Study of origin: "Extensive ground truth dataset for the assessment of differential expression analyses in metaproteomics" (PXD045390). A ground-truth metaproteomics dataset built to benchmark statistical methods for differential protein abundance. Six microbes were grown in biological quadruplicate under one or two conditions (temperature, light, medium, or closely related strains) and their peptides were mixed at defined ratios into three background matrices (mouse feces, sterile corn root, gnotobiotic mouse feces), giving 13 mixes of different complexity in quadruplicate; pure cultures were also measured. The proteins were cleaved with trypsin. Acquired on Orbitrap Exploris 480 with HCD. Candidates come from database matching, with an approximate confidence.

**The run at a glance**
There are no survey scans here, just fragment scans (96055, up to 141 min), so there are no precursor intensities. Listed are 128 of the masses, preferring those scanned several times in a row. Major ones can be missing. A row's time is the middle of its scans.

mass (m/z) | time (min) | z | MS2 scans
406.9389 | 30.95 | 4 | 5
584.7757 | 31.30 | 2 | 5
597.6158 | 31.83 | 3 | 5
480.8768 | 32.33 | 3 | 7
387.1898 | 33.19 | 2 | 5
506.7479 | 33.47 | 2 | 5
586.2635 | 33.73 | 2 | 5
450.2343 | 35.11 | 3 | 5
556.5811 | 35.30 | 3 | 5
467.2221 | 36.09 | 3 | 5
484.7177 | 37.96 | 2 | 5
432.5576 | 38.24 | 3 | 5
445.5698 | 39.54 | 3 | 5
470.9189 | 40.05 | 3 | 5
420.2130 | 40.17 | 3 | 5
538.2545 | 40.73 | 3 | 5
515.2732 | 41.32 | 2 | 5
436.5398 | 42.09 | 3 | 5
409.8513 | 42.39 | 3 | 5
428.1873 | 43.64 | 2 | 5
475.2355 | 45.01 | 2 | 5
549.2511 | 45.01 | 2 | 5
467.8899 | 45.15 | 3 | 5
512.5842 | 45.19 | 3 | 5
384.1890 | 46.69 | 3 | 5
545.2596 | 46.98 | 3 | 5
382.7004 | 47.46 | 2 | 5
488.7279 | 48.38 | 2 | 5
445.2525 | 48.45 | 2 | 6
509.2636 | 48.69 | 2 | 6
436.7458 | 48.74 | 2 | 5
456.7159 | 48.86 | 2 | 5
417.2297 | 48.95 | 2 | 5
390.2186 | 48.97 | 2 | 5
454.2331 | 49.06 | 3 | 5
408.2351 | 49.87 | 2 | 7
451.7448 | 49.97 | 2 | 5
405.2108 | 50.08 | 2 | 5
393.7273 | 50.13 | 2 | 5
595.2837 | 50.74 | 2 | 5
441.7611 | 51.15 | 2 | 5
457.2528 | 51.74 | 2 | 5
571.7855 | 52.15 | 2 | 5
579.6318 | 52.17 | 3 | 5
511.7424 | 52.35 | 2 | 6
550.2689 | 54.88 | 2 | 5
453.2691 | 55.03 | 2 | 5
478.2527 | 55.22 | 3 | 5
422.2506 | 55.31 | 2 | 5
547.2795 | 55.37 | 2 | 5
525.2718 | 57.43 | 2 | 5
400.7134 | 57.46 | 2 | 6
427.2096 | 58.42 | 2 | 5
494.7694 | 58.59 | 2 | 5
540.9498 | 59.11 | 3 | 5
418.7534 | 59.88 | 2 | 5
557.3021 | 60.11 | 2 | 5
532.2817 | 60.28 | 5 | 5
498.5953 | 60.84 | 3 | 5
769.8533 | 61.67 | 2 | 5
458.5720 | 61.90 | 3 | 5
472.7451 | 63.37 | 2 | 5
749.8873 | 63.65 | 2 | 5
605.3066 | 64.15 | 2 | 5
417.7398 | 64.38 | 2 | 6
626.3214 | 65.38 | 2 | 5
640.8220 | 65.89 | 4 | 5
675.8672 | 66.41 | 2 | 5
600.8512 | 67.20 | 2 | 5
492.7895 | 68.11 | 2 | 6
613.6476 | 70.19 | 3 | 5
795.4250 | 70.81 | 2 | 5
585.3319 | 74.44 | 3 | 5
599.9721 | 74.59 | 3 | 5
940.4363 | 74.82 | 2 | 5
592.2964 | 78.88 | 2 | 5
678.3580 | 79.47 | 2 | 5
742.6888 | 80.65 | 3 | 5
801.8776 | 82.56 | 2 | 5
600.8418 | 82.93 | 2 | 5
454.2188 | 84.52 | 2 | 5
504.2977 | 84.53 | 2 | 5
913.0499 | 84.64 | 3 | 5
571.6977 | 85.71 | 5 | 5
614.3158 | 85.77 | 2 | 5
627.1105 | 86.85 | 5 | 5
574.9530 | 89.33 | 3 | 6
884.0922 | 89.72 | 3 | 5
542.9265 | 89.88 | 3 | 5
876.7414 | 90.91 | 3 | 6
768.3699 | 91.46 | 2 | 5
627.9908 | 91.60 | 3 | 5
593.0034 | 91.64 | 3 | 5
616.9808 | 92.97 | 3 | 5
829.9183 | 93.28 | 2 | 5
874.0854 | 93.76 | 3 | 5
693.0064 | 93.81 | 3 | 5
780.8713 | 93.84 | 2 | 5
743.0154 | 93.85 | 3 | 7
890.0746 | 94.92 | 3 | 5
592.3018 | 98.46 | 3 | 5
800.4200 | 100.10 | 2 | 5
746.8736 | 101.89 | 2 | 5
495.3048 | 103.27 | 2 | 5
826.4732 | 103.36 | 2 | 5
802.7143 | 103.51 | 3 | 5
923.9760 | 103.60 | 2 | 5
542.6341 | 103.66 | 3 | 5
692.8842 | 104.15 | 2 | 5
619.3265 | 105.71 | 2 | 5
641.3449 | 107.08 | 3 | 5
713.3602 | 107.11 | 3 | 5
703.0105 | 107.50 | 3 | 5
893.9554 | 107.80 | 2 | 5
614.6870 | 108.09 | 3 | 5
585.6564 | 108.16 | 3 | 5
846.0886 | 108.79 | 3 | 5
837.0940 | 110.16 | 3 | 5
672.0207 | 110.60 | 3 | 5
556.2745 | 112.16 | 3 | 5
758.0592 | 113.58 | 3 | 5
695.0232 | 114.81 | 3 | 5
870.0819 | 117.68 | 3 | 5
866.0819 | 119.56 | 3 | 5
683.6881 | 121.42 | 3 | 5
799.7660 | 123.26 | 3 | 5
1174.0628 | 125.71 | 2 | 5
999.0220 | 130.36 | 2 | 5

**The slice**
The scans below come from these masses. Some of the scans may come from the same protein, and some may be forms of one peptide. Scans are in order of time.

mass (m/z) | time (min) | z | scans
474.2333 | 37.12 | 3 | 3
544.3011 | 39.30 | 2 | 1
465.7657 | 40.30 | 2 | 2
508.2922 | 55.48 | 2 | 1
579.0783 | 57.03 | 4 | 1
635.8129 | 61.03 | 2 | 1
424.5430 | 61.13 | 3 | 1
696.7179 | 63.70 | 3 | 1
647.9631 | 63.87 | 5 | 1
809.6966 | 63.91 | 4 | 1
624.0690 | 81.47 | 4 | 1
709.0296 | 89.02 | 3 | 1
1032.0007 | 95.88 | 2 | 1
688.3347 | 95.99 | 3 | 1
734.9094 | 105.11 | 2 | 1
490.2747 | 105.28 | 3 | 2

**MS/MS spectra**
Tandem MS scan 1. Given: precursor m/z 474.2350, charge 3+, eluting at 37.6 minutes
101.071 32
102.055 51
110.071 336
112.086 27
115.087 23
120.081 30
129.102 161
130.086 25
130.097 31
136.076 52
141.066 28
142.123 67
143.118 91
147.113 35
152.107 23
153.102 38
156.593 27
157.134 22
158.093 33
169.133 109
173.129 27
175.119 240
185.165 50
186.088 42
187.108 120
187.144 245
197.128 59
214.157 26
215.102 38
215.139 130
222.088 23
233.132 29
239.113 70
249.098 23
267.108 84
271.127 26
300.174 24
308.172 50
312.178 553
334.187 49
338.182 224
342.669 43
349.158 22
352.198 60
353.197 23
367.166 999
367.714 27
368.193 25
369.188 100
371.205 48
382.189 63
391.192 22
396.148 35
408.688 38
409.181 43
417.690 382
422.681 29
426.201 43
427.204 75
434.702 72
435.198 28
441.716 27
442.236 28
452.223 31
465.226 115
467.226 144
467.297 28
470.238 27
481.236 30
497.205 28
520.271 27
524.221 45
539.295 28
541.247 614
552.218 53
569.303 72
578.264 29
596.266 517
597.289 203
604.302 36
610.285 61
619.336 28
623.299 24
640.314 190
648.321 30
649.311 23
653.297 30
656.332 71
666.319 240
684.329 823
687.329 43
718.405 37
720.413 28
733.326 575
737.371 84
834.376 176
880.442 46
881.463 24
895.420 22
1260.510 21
Interpreted peaks: 175.12 (y1), 312.18 (y2), 156.59 (y2 2+), 427.20 (y3), 541.25 (y4), 271.13 (y4 2+), 640.31 (y5), 737.37 (y6), 369.19 (y6 2+), 215.10 (b2), 371.21 (b3), 684.33 (b6), 342.67 (b6 2+), 391.19 (b7 2+), 158.09 (y1-NH3), 524.22 (y4-NH3), 353.20 (b3-H2O), 666.32 (b6-H2O), 382.19 (b7-H2O 2+), 187.11 (a2), 656.33 (a6), 426.20 (PVND internal), 470.24 (RPES internal), 102.06 (imm(E)), 110.07 (imm(H)), 112.09 (imm(R-NH3))
Peptide candidates:
  DVRPESPVNDHR	0.99

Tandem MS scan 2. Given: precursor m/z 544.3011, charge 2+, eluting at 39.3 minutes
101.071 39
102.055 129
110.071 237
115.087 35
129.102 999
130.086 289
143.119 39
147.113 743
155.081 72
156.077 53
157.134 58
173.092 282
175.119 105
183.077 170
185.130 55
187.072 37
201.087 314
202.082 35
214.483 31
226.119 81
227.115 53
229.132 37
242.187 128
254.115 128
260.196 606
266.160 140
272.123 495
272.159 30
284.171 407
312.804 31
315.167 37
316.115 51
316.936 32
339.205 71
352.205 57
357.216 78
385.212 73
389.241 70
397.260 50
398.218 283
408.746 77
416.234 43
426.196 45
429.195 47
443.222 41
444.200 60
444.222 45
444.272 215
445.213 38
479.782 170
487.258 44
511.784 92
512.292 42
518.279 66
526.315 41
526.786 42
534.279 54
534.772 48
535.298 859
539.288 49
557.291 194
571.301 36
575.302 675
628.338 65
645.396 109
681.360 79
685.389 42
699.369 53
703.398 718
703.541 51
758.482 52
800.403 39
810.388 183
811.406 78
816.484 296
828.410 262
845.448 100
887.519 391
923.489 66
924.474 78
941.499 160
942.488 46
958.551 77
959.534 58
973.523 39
Interpreted peaks: 147.11 (y1), 260.20 (y2), 389.24 (y3), 518.28 (y4), 575.30 (y5), 703.40 (y6), 352.21 (y6 2+), 816.48 (y7), 408.75 (y7 2+), 887.52 (y8), 444.27 (y8 2+), 958.55 (y9), 479.78 (y9 2+), 201.09 (b2), 272.12 (b3), 385.21 (b4), 699.37 (b7), 828.41 (b8), 941.50 (b9), 129.10 (y1-H2O), 130.09 (y1-NH3), 242.19 (y2-H2O), 557.29 (y5-H2O), 685.39 (y6-H2O), 183.08 (b2-H2O), 254.12 (b3-H2O), 681.36 (b7-H2O), 810.39 (b8-H2O), 923.49 (b9-H2O), 924.47 (b9-NH3), 102.06 (a1), 173.09 (a2), 357.22 (a4), 535.30 (prec-H2O 2+), 157.13 (AL-CO internal), 185.13 (AL internal), 187.07 (GE internal), 315.17 (KGE internal), 316.12 (GEE internal), 429.20 (GEEL internal)
Peptide candidates:
  EAALKGEELK	0.99

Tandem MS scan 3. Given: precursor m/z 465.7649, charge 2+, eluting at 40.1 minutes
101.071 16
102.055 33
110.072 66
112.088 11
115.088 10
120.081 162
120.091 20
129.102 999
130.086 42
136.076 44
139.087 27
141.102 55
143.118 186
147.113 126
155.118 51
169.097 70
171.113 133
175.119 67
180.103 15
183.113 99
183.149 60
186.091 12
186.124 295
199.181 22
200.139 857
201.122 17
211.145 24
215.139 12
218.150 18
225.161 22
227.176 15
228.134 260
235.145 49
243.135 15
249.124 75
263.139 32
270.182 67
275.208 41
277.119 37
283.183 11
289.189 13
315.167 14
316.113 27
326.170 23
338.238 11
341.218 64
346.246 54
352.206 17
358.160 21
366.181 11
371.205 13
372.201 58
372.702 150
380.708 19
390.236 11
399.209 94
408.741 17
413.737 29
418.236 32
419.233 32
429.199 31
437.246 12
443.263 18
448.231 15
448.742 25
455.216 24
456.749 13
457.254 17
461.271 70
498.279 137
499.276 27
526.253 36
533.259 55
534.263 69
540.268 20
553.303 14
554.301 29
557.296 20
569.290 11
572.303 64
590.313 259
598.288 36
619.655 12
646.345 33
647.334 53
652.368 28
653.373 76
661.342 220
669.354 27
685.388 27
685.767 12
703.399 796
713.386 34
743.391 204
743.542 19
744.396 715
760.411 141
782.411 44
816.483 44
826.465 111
Interpreted peaks: 147.11 (y1), 275.21 (y2), 346.25 (y3), 461.27 (y4), 590.31 (y5), 703.40 (y6), 352.21 (y6 2+), 816.48 (y7), 408.74 (y7 2+), 228.13 (b2), 341.22 (b3), 129.10 (y1-H2O), 130.09 (y1-NH3), 443.26 (y4-H2O), 572.30 (y5-H2O), 685.39 (y6-H2O), 200.14 (a2), 457.25 (prec-NH3 2+), 315.17 (DAK internal), 316.11 (EDA internal), 358.16 (LED internal), 429.20 (LEDA internal), 102.06 (imm(E))
Peptide candidates:
  NLLEDAKK	0.99

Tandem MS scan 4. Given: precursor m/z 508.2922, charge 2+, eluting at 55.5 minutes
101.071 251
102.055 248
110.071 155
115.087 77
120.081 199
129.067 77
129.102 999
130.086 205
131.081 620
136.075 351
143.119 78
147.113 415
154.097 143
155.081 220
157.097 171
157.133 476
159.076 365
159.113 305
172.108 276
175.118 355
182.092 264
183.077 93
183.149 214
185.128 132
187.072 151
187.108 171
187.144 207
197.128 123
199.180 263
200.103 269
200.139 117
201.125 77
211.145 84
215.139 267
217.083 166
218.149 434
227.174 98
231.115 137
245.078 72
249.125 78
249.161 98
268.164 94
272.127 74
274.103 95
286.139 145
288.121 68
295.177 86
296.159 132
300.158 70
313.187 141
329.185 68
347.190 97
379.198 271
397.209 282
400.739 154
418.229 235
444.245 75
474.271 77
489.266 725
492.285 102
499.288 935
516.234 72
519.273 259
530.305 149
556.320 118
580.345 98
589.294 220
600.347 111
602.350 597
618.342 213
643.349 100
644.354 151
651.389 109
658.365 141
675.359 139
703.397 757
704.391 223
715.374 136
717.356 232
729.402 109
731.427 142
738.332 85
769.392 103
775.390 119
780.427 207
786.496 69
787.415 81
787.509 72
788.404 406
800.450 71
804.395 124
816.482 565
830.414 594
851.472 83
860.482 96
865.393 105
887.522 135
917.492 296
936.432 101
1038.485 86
Interpreted peaks: 147.11 (y1), 218.15 (y2), 347.19 (y3), 418.23 (y4), 489.27 (y5), 602.35 (y6), 703.40 (y7), 816.48 (y8), 887.52 (y9), 200.10 (b2), 313.19 (b3), 129.10 (y1-H2O), 130.09 (y1-NH3), 200.14 (y2-H2O), 201.13 (y2-NH3), 329.19 (y3-H2O), 182.09 (b2-H2O), 183.08 (b2-NH3), 295.18 (b3-H2O), 296.16 (b3-NH3), 397.21 (b4-NH3), 580.35 (b6-H2O), 780.43 (b8-H2O), 101.07 (a1), 172.11 (a2), 499.29 (prec-H2O 2+), 102.06 (imm(E))
Peptide candidates:
  QALTLAAEAK	0.99

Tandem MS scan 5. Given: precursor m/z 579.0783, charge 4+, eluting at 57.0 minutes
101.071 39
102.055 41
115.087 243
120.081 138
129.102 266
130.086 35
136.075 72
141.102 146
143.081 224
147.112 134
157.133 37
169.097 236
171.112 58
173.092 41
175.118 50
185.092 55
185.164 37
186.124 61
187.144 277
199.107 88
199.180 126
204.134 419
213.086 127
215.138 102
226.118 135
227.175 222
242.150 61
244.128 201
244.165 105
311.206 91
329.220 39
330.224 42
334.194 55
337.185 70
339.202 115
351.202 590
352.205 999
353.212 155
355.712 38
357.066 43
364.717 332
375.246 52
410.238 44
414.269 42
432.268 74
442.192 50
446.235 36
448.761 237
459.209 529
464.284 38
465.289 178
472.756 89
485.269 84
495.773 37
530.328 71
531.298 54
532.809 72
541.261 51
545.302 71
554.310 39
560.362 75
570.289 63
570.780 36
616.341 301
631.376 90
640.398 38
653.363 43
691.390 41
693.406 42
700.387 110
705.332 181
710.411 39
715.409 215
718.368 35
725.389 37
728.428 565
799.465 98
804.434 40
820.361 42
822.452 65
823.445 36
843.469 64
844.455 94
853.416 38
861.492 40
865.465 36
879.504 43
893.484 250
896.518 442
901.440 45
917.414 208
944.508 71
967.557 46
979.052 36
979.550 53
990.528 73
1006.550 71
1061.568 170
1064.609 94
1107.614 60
Interpreted peaks: 147.11 (y1), 244.17 (y2), 530.33 (y5), 631.38 (y6), 728.43 (y7), 364.72 (y7 2+), 799.47 (y8), 896.52 (y9), 448.76 (y9 2+), 967.56 (y10), 1064.61 (y11), 532.81 (y11 2+), 979.05 (y20 2+), 143.08 (b2), 244.13 (b3), 129.10 (y1-H2O), 130.09 (y1-NH3), 710.41 (y7-H2O), 355.71 (y7-H2O 2+), 226.12 (b3-H2O), 339.20 (b4-H2O), 410.24 (b5-H2O), 616.34 (b13-H2O 2+), 700.39 (b15-H2O 2+), 115.09 (a2), 337.19 (PAPA internal), 485.27 (PTSAK internal), 102.06 (imm(E)), 979.55 (y20 2+ 13C)
Peptide candidates:
  AATIAEAVRPTPAPAPAPTSAKPK	0.99

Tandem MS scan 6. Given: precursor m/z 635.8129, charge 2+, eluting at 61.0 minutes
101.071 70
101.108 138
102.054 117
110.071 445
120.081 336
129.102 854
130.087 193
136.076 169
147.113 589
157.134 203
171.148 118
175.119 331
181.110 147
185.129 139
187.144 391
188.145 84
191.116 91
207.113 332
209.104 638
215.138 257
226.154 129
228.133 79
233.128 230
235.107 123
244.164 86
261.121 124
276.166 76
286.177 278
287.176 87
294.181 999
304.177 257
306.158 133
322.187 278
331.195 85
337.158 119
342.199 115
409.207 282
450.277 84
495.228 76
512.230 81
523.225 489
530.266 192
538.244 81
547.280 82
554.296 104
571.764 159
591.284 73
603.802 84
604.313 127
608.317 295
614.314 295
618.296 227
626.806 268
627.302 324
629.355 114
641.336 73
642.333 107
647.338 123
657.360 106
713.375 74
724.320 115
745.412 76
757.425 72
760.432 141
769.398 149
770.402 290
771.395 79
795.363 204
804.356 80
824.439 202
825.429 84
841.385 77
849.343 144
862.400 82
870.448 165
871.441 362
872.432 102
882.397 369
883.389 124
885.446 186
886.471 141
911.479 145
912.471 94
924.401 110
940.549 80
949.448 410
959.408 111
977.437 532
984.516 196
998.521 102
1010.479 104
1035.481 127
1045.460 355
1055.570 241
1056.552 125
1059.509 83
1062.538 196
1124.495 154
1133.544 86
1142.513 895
Interpreted peaks: 147.11 (y1), 294.18 (y2), 409.21 (y3), 538.24 (y4), 724.32 (y5), 795.36 (y6), 882.40 (y7), 1045.46 (y8), 523.23 (y8 2+), 1142.51 (y9), 571.76 (y9 2+), 226.15 (b2), 547.28 (b5), 862.40 (b7), 977.44 (b8), 1124.50 (b9), 129.10 (y1-H2O), 130.09 (y1-NH3), 530.27 (b5-NH3), 959.41 (b8-H2O), 101.11 (a1), 626.81 (prec-H2O 2+), 627.30 (prec-NH3 2+), 102.05 (imm(E)), 120.08 (imm(F)), 136.08 (imm(Y))
Peptide candidates:
  KPYSAWEDFK	0.90

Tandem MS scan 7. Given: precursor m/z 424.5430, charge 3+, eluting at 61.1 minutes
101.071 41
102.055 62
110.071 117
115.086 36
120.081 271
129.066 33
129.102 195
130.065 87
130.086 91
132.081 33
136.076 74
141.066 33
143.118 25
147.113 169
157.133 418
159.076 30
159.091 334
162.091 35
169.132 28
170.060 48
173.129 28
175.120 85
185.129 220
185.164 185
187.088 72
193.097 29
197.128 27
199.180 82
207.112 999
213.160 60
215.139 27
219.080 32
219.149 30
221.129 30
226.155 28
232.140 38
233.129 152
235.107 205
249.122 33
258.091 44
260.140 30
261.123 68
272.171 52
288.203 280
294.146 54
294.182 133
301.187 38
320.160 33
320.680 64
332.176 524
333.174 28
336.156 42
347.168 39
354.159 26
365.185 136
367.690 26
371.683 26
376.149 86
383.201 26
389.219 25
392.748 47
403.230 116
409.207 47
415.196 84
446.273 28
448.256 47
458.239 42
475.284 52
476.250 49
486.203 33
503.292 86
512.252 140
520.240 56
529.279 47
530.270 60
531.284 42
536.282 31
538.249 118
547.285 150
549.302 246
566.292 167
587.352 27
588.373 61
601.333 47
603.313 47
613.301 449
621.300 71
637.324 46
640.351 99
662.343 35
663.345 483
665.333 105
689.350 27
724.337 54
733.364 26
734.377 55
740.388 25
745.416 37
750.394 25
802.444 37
Interpreted peaks: 147.11 (y1), 294.18 (y2), 409.21 (y3), 538.25 (y4), 724.34 (y5), 226.16 (b2), 389.22 (b3), 476.25 (b4), 547.29 (b5), 733.36 (b6), 129.10 (y1-H2O), 130.09 (y1-NH3), 520.24 (y4-H2O), 354.16 (y5-NH3 2+), 458.24 (b4-H2O), 529.28 (b5-H2O), 448.26 (a4), 102.06 (imm(E)), 120.08 (imm(F)), 136.08 (imm(Y)), 159.09 (imm(W))
Peptide candidates:
  KPYSAWEDFK picked at isotope +1	0.99

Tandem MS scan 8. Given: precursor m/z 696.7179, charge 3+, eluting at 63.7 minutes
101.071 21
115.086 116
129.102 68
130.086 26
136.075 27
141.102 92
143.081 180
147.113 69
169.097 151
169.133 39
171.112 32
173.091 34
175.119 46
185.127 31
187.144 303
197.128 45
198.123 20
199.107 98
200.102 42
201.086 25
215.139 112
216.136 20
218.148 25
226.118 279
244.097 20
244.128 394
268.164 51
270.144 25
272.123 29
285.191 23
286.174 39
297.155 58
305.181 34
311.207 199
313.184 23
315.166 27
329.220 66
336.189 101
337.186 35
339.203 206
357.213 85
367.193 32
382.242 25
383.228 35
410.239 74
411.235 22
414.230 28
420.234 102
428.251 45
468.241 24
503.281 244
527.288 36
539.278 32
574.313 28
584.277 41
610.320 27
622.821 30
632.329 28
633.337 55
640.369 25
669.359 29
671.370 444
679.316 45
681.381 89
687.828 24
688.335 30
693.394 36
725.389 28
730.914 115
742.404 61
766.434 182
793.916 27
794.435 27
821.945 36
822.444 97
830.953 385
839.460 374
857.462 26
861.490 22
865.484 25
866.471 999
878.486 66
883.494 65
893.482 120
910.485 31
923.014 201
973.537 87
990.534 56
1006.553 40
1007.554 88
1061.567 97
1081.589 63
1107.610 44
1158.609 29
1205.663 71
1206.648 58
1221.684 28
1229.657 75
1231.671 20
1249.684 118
Compared with scan 5, this peptide measures about 225.15 Da lighter. Recurring here: that scan's b2, b3 and y1. Shifted by that mass, divided by the ion's charge: scan 5's y5 to 305.18 (y3 here), y7 to 503.28 (y5 here), y8 to 574.31 (y6 here), y9 to 671.37 (y7 here), y9 2+ to 336.19 (y7 2+ here).
Interpreted peaks: 147.11 (y1), 218.15 (y2), 305.18 (y3), 503.28 (y5), 574.31 (y6), 671.37 (y7), 336.19 (y7 2+), 742.40 (y8), 839.46 (y9), 420.23 (y9 2+), 1007.55 (y11), 681.38 (y14 2+), 730.91 (y15 2+), 766.43 (y16 2+), 830.95 (y17 2+), 866.47 (y18 2+), 923.01 (y19 2+), 973.54 (y20 2+), 143.08 (b2), 244.13 (b3), 357.21 (b4), 428.25 (b5), 883.49 (b9), 1081.59 (b11), 1249.68 (b13), 129.10 (y1-H2O), 130.09 (y1-NH3), 725.39 (y8-NH3), 821.95 (y17-H2O 2+), 857.46 (y18-H2O 2+), 226.12 (b3-H2O), 339.20 (b4-H2O), 410.24 (b5-H2O), 539.28 (b6-H2O), 610.32 (b7-H2O), 865.48 (b9-H2O), 1231.67 (b13-H2O), 115.09 (a2), 216.14 (a3), 329.22 (a4), 141.10 (PA-CO internal), 169.10 (PA internal), 171.11 (AV internal), 173.09 (AT internal), 185.13 (IA internal), 187.14 (TI-CO internal), 197.13 (TI-H2O internal), 199.11 (PT internal), 201.09 (AE internal), 215.14 (TI internal), 268.16 (ATI-H2O internal), 270.14 (TPA internal), 272.12 (AEA internal), 286.17 (ATI internal), 337.19 (PAPA internal)
Peptide candidates:
  AATIAEAVRPTPAPAPAPTSAK	0.99

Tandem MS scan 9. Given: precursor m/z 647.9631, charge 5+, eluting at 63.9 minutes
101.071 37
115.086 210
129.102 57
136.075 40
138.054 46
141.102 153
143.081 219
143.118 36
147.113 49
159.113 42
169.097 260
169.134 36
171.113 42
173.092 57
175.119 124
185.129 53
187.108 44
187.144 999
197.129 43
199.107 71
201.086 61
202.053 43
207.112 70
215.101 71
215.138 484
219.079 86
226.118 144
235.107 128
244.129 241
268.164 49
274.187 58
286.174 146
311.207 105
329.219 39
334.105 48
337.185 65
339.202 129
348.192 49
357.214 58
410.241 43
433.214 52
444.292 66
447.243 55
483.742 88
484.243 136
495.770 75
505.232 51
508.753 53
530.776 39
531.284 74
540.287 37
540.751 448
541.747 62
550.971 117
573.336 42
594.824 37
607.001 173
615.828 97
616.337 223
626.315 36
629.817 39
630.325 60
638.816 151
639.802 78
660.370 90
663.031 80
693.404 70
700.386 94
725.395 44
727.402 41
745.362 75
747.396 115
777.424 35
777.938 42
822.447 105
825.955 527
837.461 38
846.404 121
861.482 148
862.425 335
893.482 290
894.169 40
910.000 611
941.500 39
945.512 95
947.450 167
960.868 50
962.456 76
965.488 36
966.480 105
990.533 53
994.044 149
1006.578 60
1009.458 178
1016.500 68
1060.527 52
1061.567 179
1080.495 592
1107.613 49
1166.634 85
Compared with scan 5, the neutral mass is about 922.50 Da heavier. The peaks in common include that scan's b2, b3 and y1. Moved by the same mass, divided by the ion's charge: that scan's y2 to 1166.63 (y11 here), y7 2+ to 825.96 (y16 2+ here), y9 2+ to 910.00 (y18 2+ here), y11 2+ to 994.04 (y20 2+ here).
Interpreted peaks: 147.11 (y1), 616.34 (y6), 745.36 (y7), 941.50 (y9), 1166.63 (y11), 777.42 (y15 2+), 825.96 (y16 2+), 550.97 (y16 3+), 861.48 (y17 2+), 910.00 (y18 2+), 607.00 (y18 3+), 945.51 (y19 2+), 994.04 (y20 2+), 663.03 (y20 3+), 143.08 (b2), 244.13 (b3), 357.21 (b4), 727.40 (b8), 129.10 (y1-H2O), 226.12 (b3-H2O), 339.20 (b4-H2O), 410.24 (b5-H2O), 700.39 (b15-H2O 2+), 115.09 (a2), 329.22 (a4), 268.16 (PAV internal), 286.17 (ATI internal), 337.19 (PAPA internal)
Peptide candidates:
  AATIAEAVRPTPAPAPAPTSAKPKPVEPAVSDK	0.90

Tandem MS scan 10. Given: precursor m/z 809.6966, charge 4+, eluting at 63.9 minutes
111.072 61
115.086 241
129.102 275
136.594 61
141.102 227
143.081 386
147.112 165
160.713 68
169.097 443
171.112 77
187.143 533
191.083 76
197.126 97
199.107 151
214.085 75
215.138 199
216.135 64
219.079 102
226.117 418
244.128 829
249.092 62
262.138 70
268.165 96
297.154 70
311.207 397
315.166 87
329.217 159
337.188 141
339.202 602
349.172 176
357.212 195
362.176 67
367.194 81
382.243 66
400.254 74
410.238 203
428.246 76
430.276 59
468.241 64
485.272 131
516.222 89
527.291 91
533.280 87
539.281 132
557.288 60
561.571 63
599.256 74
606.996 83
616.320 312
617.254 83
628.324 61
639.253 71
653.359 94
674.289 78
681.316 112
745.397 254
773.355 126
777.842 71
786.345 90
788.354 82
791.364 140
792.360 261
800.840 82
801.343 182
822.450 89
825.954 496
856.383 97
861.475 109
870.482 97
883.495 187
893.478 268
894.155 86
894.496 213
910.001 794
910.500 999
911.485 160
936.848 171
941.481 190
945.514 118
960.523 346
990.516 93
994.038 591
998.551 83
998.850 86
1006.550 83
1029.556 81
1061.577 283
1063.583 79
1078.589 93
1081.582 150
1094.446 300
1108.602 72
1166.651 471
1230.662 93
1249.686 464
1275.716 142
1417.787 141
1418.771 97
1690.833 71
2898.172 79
Same neutral mass as scan 9, in a different charge state and at about the same time. Shared peaks include that scan's y9, y11, y16 2+, y17 2+, y18 2+, y18 3+, y19 2+ and y20 2+.
Interpreted peaks: 147.11 (y1), 262.14 (y2), 349.17 (y3), 616.32 (y6), 941.48 (y9), 1166.65 (y11), 825.95 (y16 2+), 861.48 (y17 2+), 910.00 (y18 2+), 607.00 (y18 3+), 945.51 (y19 2+), 994.04 (y20 2+), 1029.56 (y21 2+), 936.85 (y28 3+), 960.52 (y29 3+), 143.08 (b2), 244.13 (b3), 357.21 (b4), 428.25 (b5), 557.29 (b6), 628.32 (b7), 883.50 (b9), 1081.58 (b11), 1249.69 (b13), 1417.79 (b15), 129.10 (y1-H2O), 226.12 (b3-H2O), 339.20 (b4-H2O), 410.24 (b5-H2O), 539.28 (b6-H2O), 1063.58 (b11-H2O), 115.09 (a2), 216.14 (a3), 329.22 (a4), 400.25 (a5), 141.10 (PA-CO internal), 169.10 (PA internal), 171.11 (AV internal), 187.14 (TI-CO internal), 197.13 (PV internal), 199.11 (PT internal), 215.14 (TI internal), 268.17 (PAV internal), 337.19 (PAPA internal), 367.19 (PTPA internal), 485.27 (PTSAK internal), 910.50 (y18 2+ 13C)
Peptide candidates:
  AATIAEAVRPTPAPAPAPTSAKPKPVEPAVSDK	0.99

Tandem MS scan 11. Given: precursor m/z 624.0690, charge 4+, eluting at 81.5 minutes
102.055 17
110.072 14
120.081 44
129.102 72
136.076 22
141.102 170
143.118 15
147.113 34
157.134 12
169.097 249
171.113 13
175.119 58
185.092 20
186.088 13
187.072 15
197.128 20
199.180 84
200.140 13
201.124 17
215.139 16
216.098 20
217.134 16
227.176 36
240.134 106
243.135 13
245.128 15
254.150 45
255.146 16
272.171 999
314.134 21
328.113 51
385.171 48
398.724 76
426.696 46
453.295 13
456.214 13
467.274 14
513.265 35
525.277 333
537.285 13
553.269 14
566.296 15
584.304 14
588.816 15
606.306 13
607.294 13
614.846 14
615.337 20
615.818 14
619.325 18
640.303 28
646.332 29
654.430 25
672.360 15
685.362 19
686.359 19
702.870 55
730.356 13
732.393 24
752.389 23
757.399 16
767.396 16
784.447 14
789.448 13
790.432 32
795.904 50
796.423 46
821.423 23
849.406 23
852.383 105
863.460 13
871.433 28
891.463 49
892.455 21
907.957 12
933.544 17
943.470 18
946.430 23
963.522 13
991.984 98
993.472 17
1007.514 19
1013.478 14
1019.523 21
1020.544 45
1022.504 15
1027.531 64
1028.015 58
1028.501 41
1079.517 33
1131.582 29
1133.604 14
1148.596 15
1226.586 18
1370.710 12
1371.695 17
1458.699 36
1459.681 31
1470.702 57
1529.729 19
Interpreted peaks: 175.12 (y1), 272.17 (y2), 398.72 (y7 2+), 871.43 (y16 2+), 606.31 (y23 4+), 169.10 (b2), 240.13 (b3), 752.39 (b8), 1370.71 (b14), 849.41 (b17 2+), 255.15 (y2-NH3), 141.10 (a2), 143.12 (GL-CO internal), 171.11 (GL internal), 185.09 (PS internal), 200.14 (AK internal), 217.13 (PF-CO internal), 245.13 (PF internal), 254.15 (PGV internal), 314.13 (PSE internal), 328.11 (PDD internal), 385.17 (APSE internal), 513.27 (PSEAK internal), 525.28 (PGVRD internal), 619.33 (PFFGGL internal), 102.06 (imm(E)), 120.08 (imm(F))
Peptide candidates:
  APAPSEAKPFFGGLPDDPGVRDPR	0.85

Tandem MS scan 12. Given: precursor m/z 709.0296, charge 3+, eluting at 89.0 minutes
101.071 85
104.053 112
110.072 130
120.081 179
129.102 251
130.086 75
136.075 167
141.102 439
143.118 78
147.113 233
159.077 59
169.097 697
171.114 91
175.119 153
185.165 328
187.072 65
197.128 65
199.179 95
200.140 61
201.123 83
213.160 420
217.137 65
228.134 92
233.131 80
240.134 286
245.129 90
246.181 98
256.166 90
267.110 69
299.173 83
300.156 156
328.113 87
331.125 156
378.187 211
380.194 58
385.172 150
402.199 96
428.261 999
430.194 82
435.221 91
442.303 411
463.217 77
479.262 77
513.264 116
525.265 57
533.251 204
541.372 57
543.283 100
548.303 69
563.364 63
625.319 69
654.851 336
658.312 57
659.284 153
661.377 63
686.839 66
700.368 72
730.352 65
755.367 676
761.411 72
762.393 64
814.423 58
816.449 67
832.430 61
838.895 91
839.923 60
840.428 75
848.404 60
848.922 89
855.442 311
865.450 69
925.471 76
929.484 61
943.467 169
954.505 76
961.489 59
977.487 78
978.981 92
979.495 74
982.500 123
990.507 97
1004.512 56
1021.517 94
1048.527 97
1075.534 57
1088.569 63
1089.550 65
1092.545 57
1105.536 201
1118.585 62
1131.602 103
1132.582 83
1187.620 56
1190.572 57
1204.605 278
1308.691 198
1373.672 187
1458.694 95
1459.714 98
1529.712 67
Against scan 11, this peptide measures about 368.18 Da lighter. The peaks in common include that scan's b2, b3 and y1.
Interpreted peaks: 175.12 (y1), 428.26 (y4), 543.28 (y5), 658.31 (y6), 755.37 (y7), 378.19 (y7 2+), 925.47 (y9), 982.50 (y10), 1373.67 (y13), 943.47 (y18 2+), 978.98 (y19 2+), 169.10 (b2), 240.13 (b3), 832.43 (b9-NH3), 979.50 (b10-NH3), 141.10 (a2), 228.13 (GGL internal), 328.11 (PDD internal), 385.17 (APSE internal), 513.26 (PSEAK internal), 120.08 (imm(F))
Peptide candidates:
  APAPSEAKPFFGGLPDDPGVR	0.99

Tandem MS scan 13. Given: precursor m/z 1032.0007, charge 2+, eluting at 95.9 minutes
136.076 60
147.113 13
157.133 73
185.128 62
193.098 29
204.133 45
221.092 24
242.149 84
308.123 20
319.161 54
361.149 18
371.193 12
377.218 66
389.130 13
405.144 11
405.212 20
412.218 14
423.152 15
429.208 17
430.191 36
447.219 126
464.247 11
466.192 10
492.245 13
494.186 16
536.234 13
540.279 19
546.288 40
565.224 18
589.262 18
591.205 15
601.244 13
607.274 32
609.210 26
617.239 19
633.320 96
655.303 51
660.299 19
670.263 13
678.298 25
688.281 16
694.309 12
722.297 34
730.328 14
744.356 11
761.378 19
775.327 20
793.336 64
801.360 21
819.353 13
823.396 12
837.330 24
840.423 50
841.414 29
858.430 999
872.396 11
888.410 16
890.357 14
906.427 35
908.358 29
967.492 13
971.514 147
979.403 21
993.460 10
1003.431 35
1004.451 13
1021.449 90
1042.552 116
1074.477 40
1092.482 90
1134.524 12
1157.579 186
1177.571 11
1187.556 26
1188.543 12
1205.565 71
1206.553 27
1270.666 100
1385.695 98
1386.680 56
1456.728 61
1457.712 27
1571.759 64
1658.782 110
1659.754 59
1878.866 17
Interpreted peaks: 147.11 (y1), 204.13 (y2), 319.16 (y3), 447.22 (y4), 546.29 (y5), 633.32 (y6), 761.38 (y7), 858.43 (y8), 971.51 (y9), 1042.55 (y10), 1157.58 (y11), 1270.67 (y12), 1385.70 (y13), 1456.73 (y14), 1571.76 (y15), 1658.78 (y16), 1878.87 (y18), 185.13 (b2), 242.15 (b3), 405.21 (b4), 492.25 (b5), 607.27 (b6), 793.34 (b8), 906.43 (b9), 1021.45 (b10), 1092.48 (b11), 1205.57 (b12), 429.21 (y4-H2O), 430.19 (y4-NH3), 744.36 (y7-NH3), 840.42 (y8-H2O), 589.26 (b6-H2O), 660.30 (b7-H2O), 775.33 (b8-H2O), 888.41 (b9-H2O), 1003.43 (b10-H2O), 1074.48 (b11-H2O), 1187.56 (b12-H2O), 157.13 (a2), 377.22 (a4), 464.25 (a5), 1177.57 (a12), 193.10 (GY-CO internal), 221.09 (GY internal), 308.12 (GYS internal), 389.13 (SDAD internal), 412.22 (PQSV internal), 423.15 (GYSD internal), 540.28 (PQSVQ internal), 655.30 (PQSVQD internal), 136.08 (imm(Y))
Peptide candidates:
  AIGYSDADLDALPQSVQDGK	0.99

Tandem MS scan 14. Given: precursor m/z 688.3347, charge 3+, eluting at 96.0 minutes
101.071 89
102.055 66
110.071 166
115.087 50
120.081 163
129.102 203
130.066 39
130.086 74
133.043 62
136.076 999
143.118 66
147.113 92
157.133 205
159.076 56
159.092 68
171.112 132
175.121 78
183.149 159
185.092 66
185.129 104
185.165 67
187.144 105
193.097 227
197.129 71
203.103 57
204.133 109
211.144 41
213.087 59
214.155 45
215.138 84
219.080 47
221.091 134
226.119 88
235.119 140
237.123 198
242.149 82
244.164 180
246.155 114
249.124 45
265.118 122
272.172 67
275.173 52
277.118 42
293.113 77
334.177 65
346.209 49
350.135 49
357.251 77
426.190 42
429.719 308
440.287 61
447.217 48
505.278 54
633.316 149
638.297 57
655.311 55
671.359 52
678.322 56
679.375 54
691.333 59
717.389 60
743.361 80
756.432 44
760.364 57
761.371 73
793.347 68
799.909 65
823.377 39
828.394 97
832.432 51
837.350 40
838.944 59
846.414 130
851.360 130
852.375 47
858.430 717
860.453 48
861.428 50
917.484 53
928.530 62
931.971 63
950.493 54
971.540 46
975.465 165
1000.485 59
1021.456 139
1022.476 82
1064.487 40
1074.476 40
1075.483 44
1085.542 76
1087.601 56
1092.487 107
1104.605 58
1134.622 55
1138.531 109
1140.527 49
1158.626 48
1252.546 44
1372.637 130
The same neutral mass as scan 13, in a different charge state and at about the same time. The peaks in common include scan 13's b10, b11, y1, y2, y4, y6, y7 and y8.
Interpreted peaks: 147.11 (y1), 204.13 (y2), 447.22 (y4), 633.32 (y6), 761.37 (y7), 858.43 (y8), 429.72 (y8 2+), 185.13 (b2), 242.15 (b3), 678.32 (b7), 793.35 (b8), 1021.46 (b10), 1092.49 (b11), 129.10 (y1-H2O), 130.09 (y1-NH3), 743.36 (y7-H2O), 1074.48 (b11-H2O), 157.13 (a2), 214.16 (a3), 1064.49 (a11), 334.18 (IGY internal), 101.07 (imm(Q)), 136.08 (imm(Y)), 1075.48 (b11-H2O 13C)
Peptide candidates:
  AIGYSDADLDALPQSVQDGK	0.99

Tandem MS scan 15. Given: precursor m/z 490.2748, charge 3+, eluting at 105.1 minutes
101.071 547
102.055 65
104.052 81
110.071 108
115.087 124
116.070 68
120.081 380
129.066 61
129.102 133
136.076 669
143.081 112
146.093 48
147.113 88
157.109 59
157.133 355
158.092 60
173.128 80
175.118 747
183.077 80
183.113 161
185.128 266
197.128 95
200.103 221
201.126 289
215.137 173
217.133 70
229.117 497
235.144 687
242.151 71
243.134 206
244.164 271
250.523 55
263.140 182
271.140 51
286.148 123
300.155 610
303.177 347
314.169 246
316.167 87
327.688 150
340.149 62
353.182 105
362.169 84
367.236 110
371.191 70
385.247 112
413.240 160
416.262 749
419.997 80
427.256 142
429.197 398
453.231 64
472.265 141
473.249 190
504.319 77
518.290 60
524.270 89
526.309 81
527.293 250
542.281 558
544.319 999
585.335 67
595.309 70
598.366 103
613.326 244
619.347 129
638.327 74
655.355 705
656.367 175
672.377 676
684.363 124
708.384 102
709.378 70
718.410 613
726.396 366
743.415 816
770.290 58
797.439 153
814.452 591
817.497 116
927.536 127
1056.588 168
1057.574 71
Interpreted peaks: 175.12 (y1), 303.18 (y2), 416.26 (y3), 544.32 (y4), 672.38 (y5), 743.42 (y6), 814.45 (y7), 927.54 (y8), 1056.59 (y9), 585.34 (y10 2+), 229.12 (b2), 300.16 (b3), 413.24 (b4), 542.28 (b5), 726.40 (b7), 797.44 (b8), 157.11 (y1-H2O), 158.09 (y1-NH3), 286.15 (y2-NH3), 526.31 (y4-H2O), 527.29 (y4-NH3), 524.27 (b5-H2O), 201.13 (a2), 385.25 (a4), 115.09 (AA-CO internal), 143.08 (AA internal), 157.13 (AI-CO internal), 185.13 (AI internal), 200.10 (AQ internal), 215.14 (IE-CO internal), 242.15 (QL internal), 243.13 (IE internal), 271.14 (AAQ internal), 314.17 (AIE internal), 427.26 (AIEI internal), 429.20 (DAIE internal), 101.07 (imm(Q)), 102.06 (imm(E))
Peptide candidates:
  LDAIEIAAQQLQR	0.99

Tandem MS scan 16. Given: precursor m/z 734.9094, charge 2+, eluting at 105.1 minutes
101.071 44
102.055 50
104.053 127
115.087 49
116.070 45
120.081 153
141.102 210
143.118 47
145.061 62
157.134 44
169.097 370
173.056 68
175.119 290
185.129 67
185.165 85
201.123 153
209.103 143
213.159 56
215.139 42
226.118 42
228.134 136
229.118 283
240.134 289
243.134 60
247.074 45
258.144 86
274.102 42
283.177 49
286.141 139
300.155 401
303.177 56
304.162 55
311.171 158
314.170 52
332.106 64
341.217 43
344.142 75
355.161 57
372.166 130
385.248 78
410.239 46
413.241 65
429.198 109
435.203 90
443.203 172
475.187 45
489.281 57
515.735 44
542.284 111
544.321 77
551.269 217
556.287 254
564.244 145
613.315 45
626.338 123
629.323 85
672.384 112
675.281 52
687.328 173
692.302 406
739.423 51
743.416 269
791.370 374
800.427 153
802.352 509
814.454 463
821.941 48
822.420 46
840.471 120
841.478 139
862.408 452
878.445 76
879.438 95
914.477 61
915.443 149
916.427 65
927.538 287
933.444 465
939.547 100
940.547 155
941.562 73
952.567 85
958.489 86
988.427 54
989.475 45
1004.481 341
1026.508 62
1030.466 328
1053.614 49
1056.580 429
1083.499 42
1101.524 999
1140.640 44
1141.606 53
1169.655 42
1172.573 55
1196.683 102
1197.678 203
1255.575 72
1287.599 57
The same neutral mass as scan 15, in a different charge state and at about the same time. Shared peaks include scan 15's y1, y2, y4, y5, y6, y7, y8 and y9.
Interpreted peaks: 175.12 (y1), 303.18 (y2), 544.32 (y4), 672.38 (y5), 743.42 (y6), 814.45 (y7), 927.54 (y8), 1056.58 (y9), 1169.66 (y10), 229.12 (b2), 300.16 (b3), 413.24 (b4), 542.28 (b5), 201.12 (a2), 314.17 (AIE internal), 429.20 (DAIE internal), 101.07 (imm(Q)), 102.06 (imm(E))
Peptide candidates:
  LDAIEIAAQQLQR	0.99
Looks chimeric with: AHYALMDIDAPAAAVQEMER (3+, m/z 734.68): 209.10 (b2), 304.16 (y2), 372.17 (b3), 435.20 (y3), 443.20 (b4), 556.29 (b5), 564.24 (y4), 687.33 (b6), 692.30 (y5), 791.37 (y6), 802.35 (b7), 862.41 (y7), 915.44 (b8), 933.44 (y8), 1004.48 (y9), 1030.47 (b9), 1172.57 (y11), 1287.60 (y12)

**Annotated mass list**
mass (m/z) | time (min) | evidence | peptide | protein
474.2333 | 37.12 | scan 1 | DVRPESPVNDHR | Transmembrane protein (Q1MAQ4)
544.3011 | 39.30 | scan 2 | EAALKGEELK | Periplasmic substrate binding component of ABC transporter (Q1M8H2)
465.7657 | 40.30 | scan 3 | NLLEDAKK | Periplasmic substrate binding component of ABC transporter (Q1M8H2)
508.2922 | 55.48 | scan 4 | QALTLAAEAK | Periplasmic substrate binding component of ABC transporter (Q1M8H2)
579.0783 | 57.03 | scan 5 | AATIAEAVRPTPAPAPAPTSAKPK | Transmembrane protein (Q1MAQ4)
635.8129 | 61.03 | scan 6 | KPYSAWEDFK | Periplasmic substrate binding component of ABC transporter (Q1M8H2)
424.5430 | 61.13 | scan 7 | KPYSAWEDFK picked at isotope +1 | Periplasmic substrate binding component of ABC transporter (Q1M8H2)
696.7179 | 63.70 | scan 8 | AATIAEAVRPTPAPAPAPTSAK | Transmembrane protein (Q1MAQ4)
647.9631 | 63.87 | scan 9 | AATIAEAVRPTPAPAPAPTSAKPKPVEPAVSDK | Transmembrane protein (Q1MAQ4)
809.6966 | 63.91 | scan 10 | AATIAEAVRPTPAPAPAPTSAKPKPVEPAVSDK | Transmembrane protein (Q1MAQ4)
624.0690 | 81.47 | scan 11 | APAPSEAKPFFGGLPDDPGVRDPR | Transmembrane protein (Q1MAQ4)
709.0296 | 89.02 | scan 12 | APAPSEAKPFFGGLPDDPGVR | Transmembrane protein (Q1MAQ4)
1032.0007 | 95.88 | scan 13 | AIGYSDADLDALPQSVQDGK | Periplasmic substrate binding component of ABC transporter (Q1M8H2)
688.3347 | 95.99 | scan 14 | AIGYSDADLDALPQSVQDGK | Periplasmic substrate binding component of ABC transporter (Q1M8H2)
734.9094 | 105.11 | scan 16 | LDAIEIAAQQLQR | Periplasmic substrate binding component of ABC transporter (Q1M8H2)
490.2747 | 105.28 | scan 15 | LDAIEIAAQQLQR | Periplasmic substrate binding component of ABC transporter (Q1M8H2)

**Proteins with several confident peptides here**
- Scans 1, 5, 8, 9, 10, 11 and 12: 6 peptides of Transmembrane protein (RL4498, Q1MAQ4, Rhizobium johnstonii). These scans cover residues 456-467 and 474-530 of its 542 residues.
- Scans 2, 3, 4, 6, 7, 13, 14, 15 and 16: 6 peptides of Periplasmic substrate binding component of ABC transporter (pRL90270, Q1M8H2, Rhizobium johnstonii). These scans cover residues 46-68, 74-93, 167-186 and 191-198 of its 448 residues.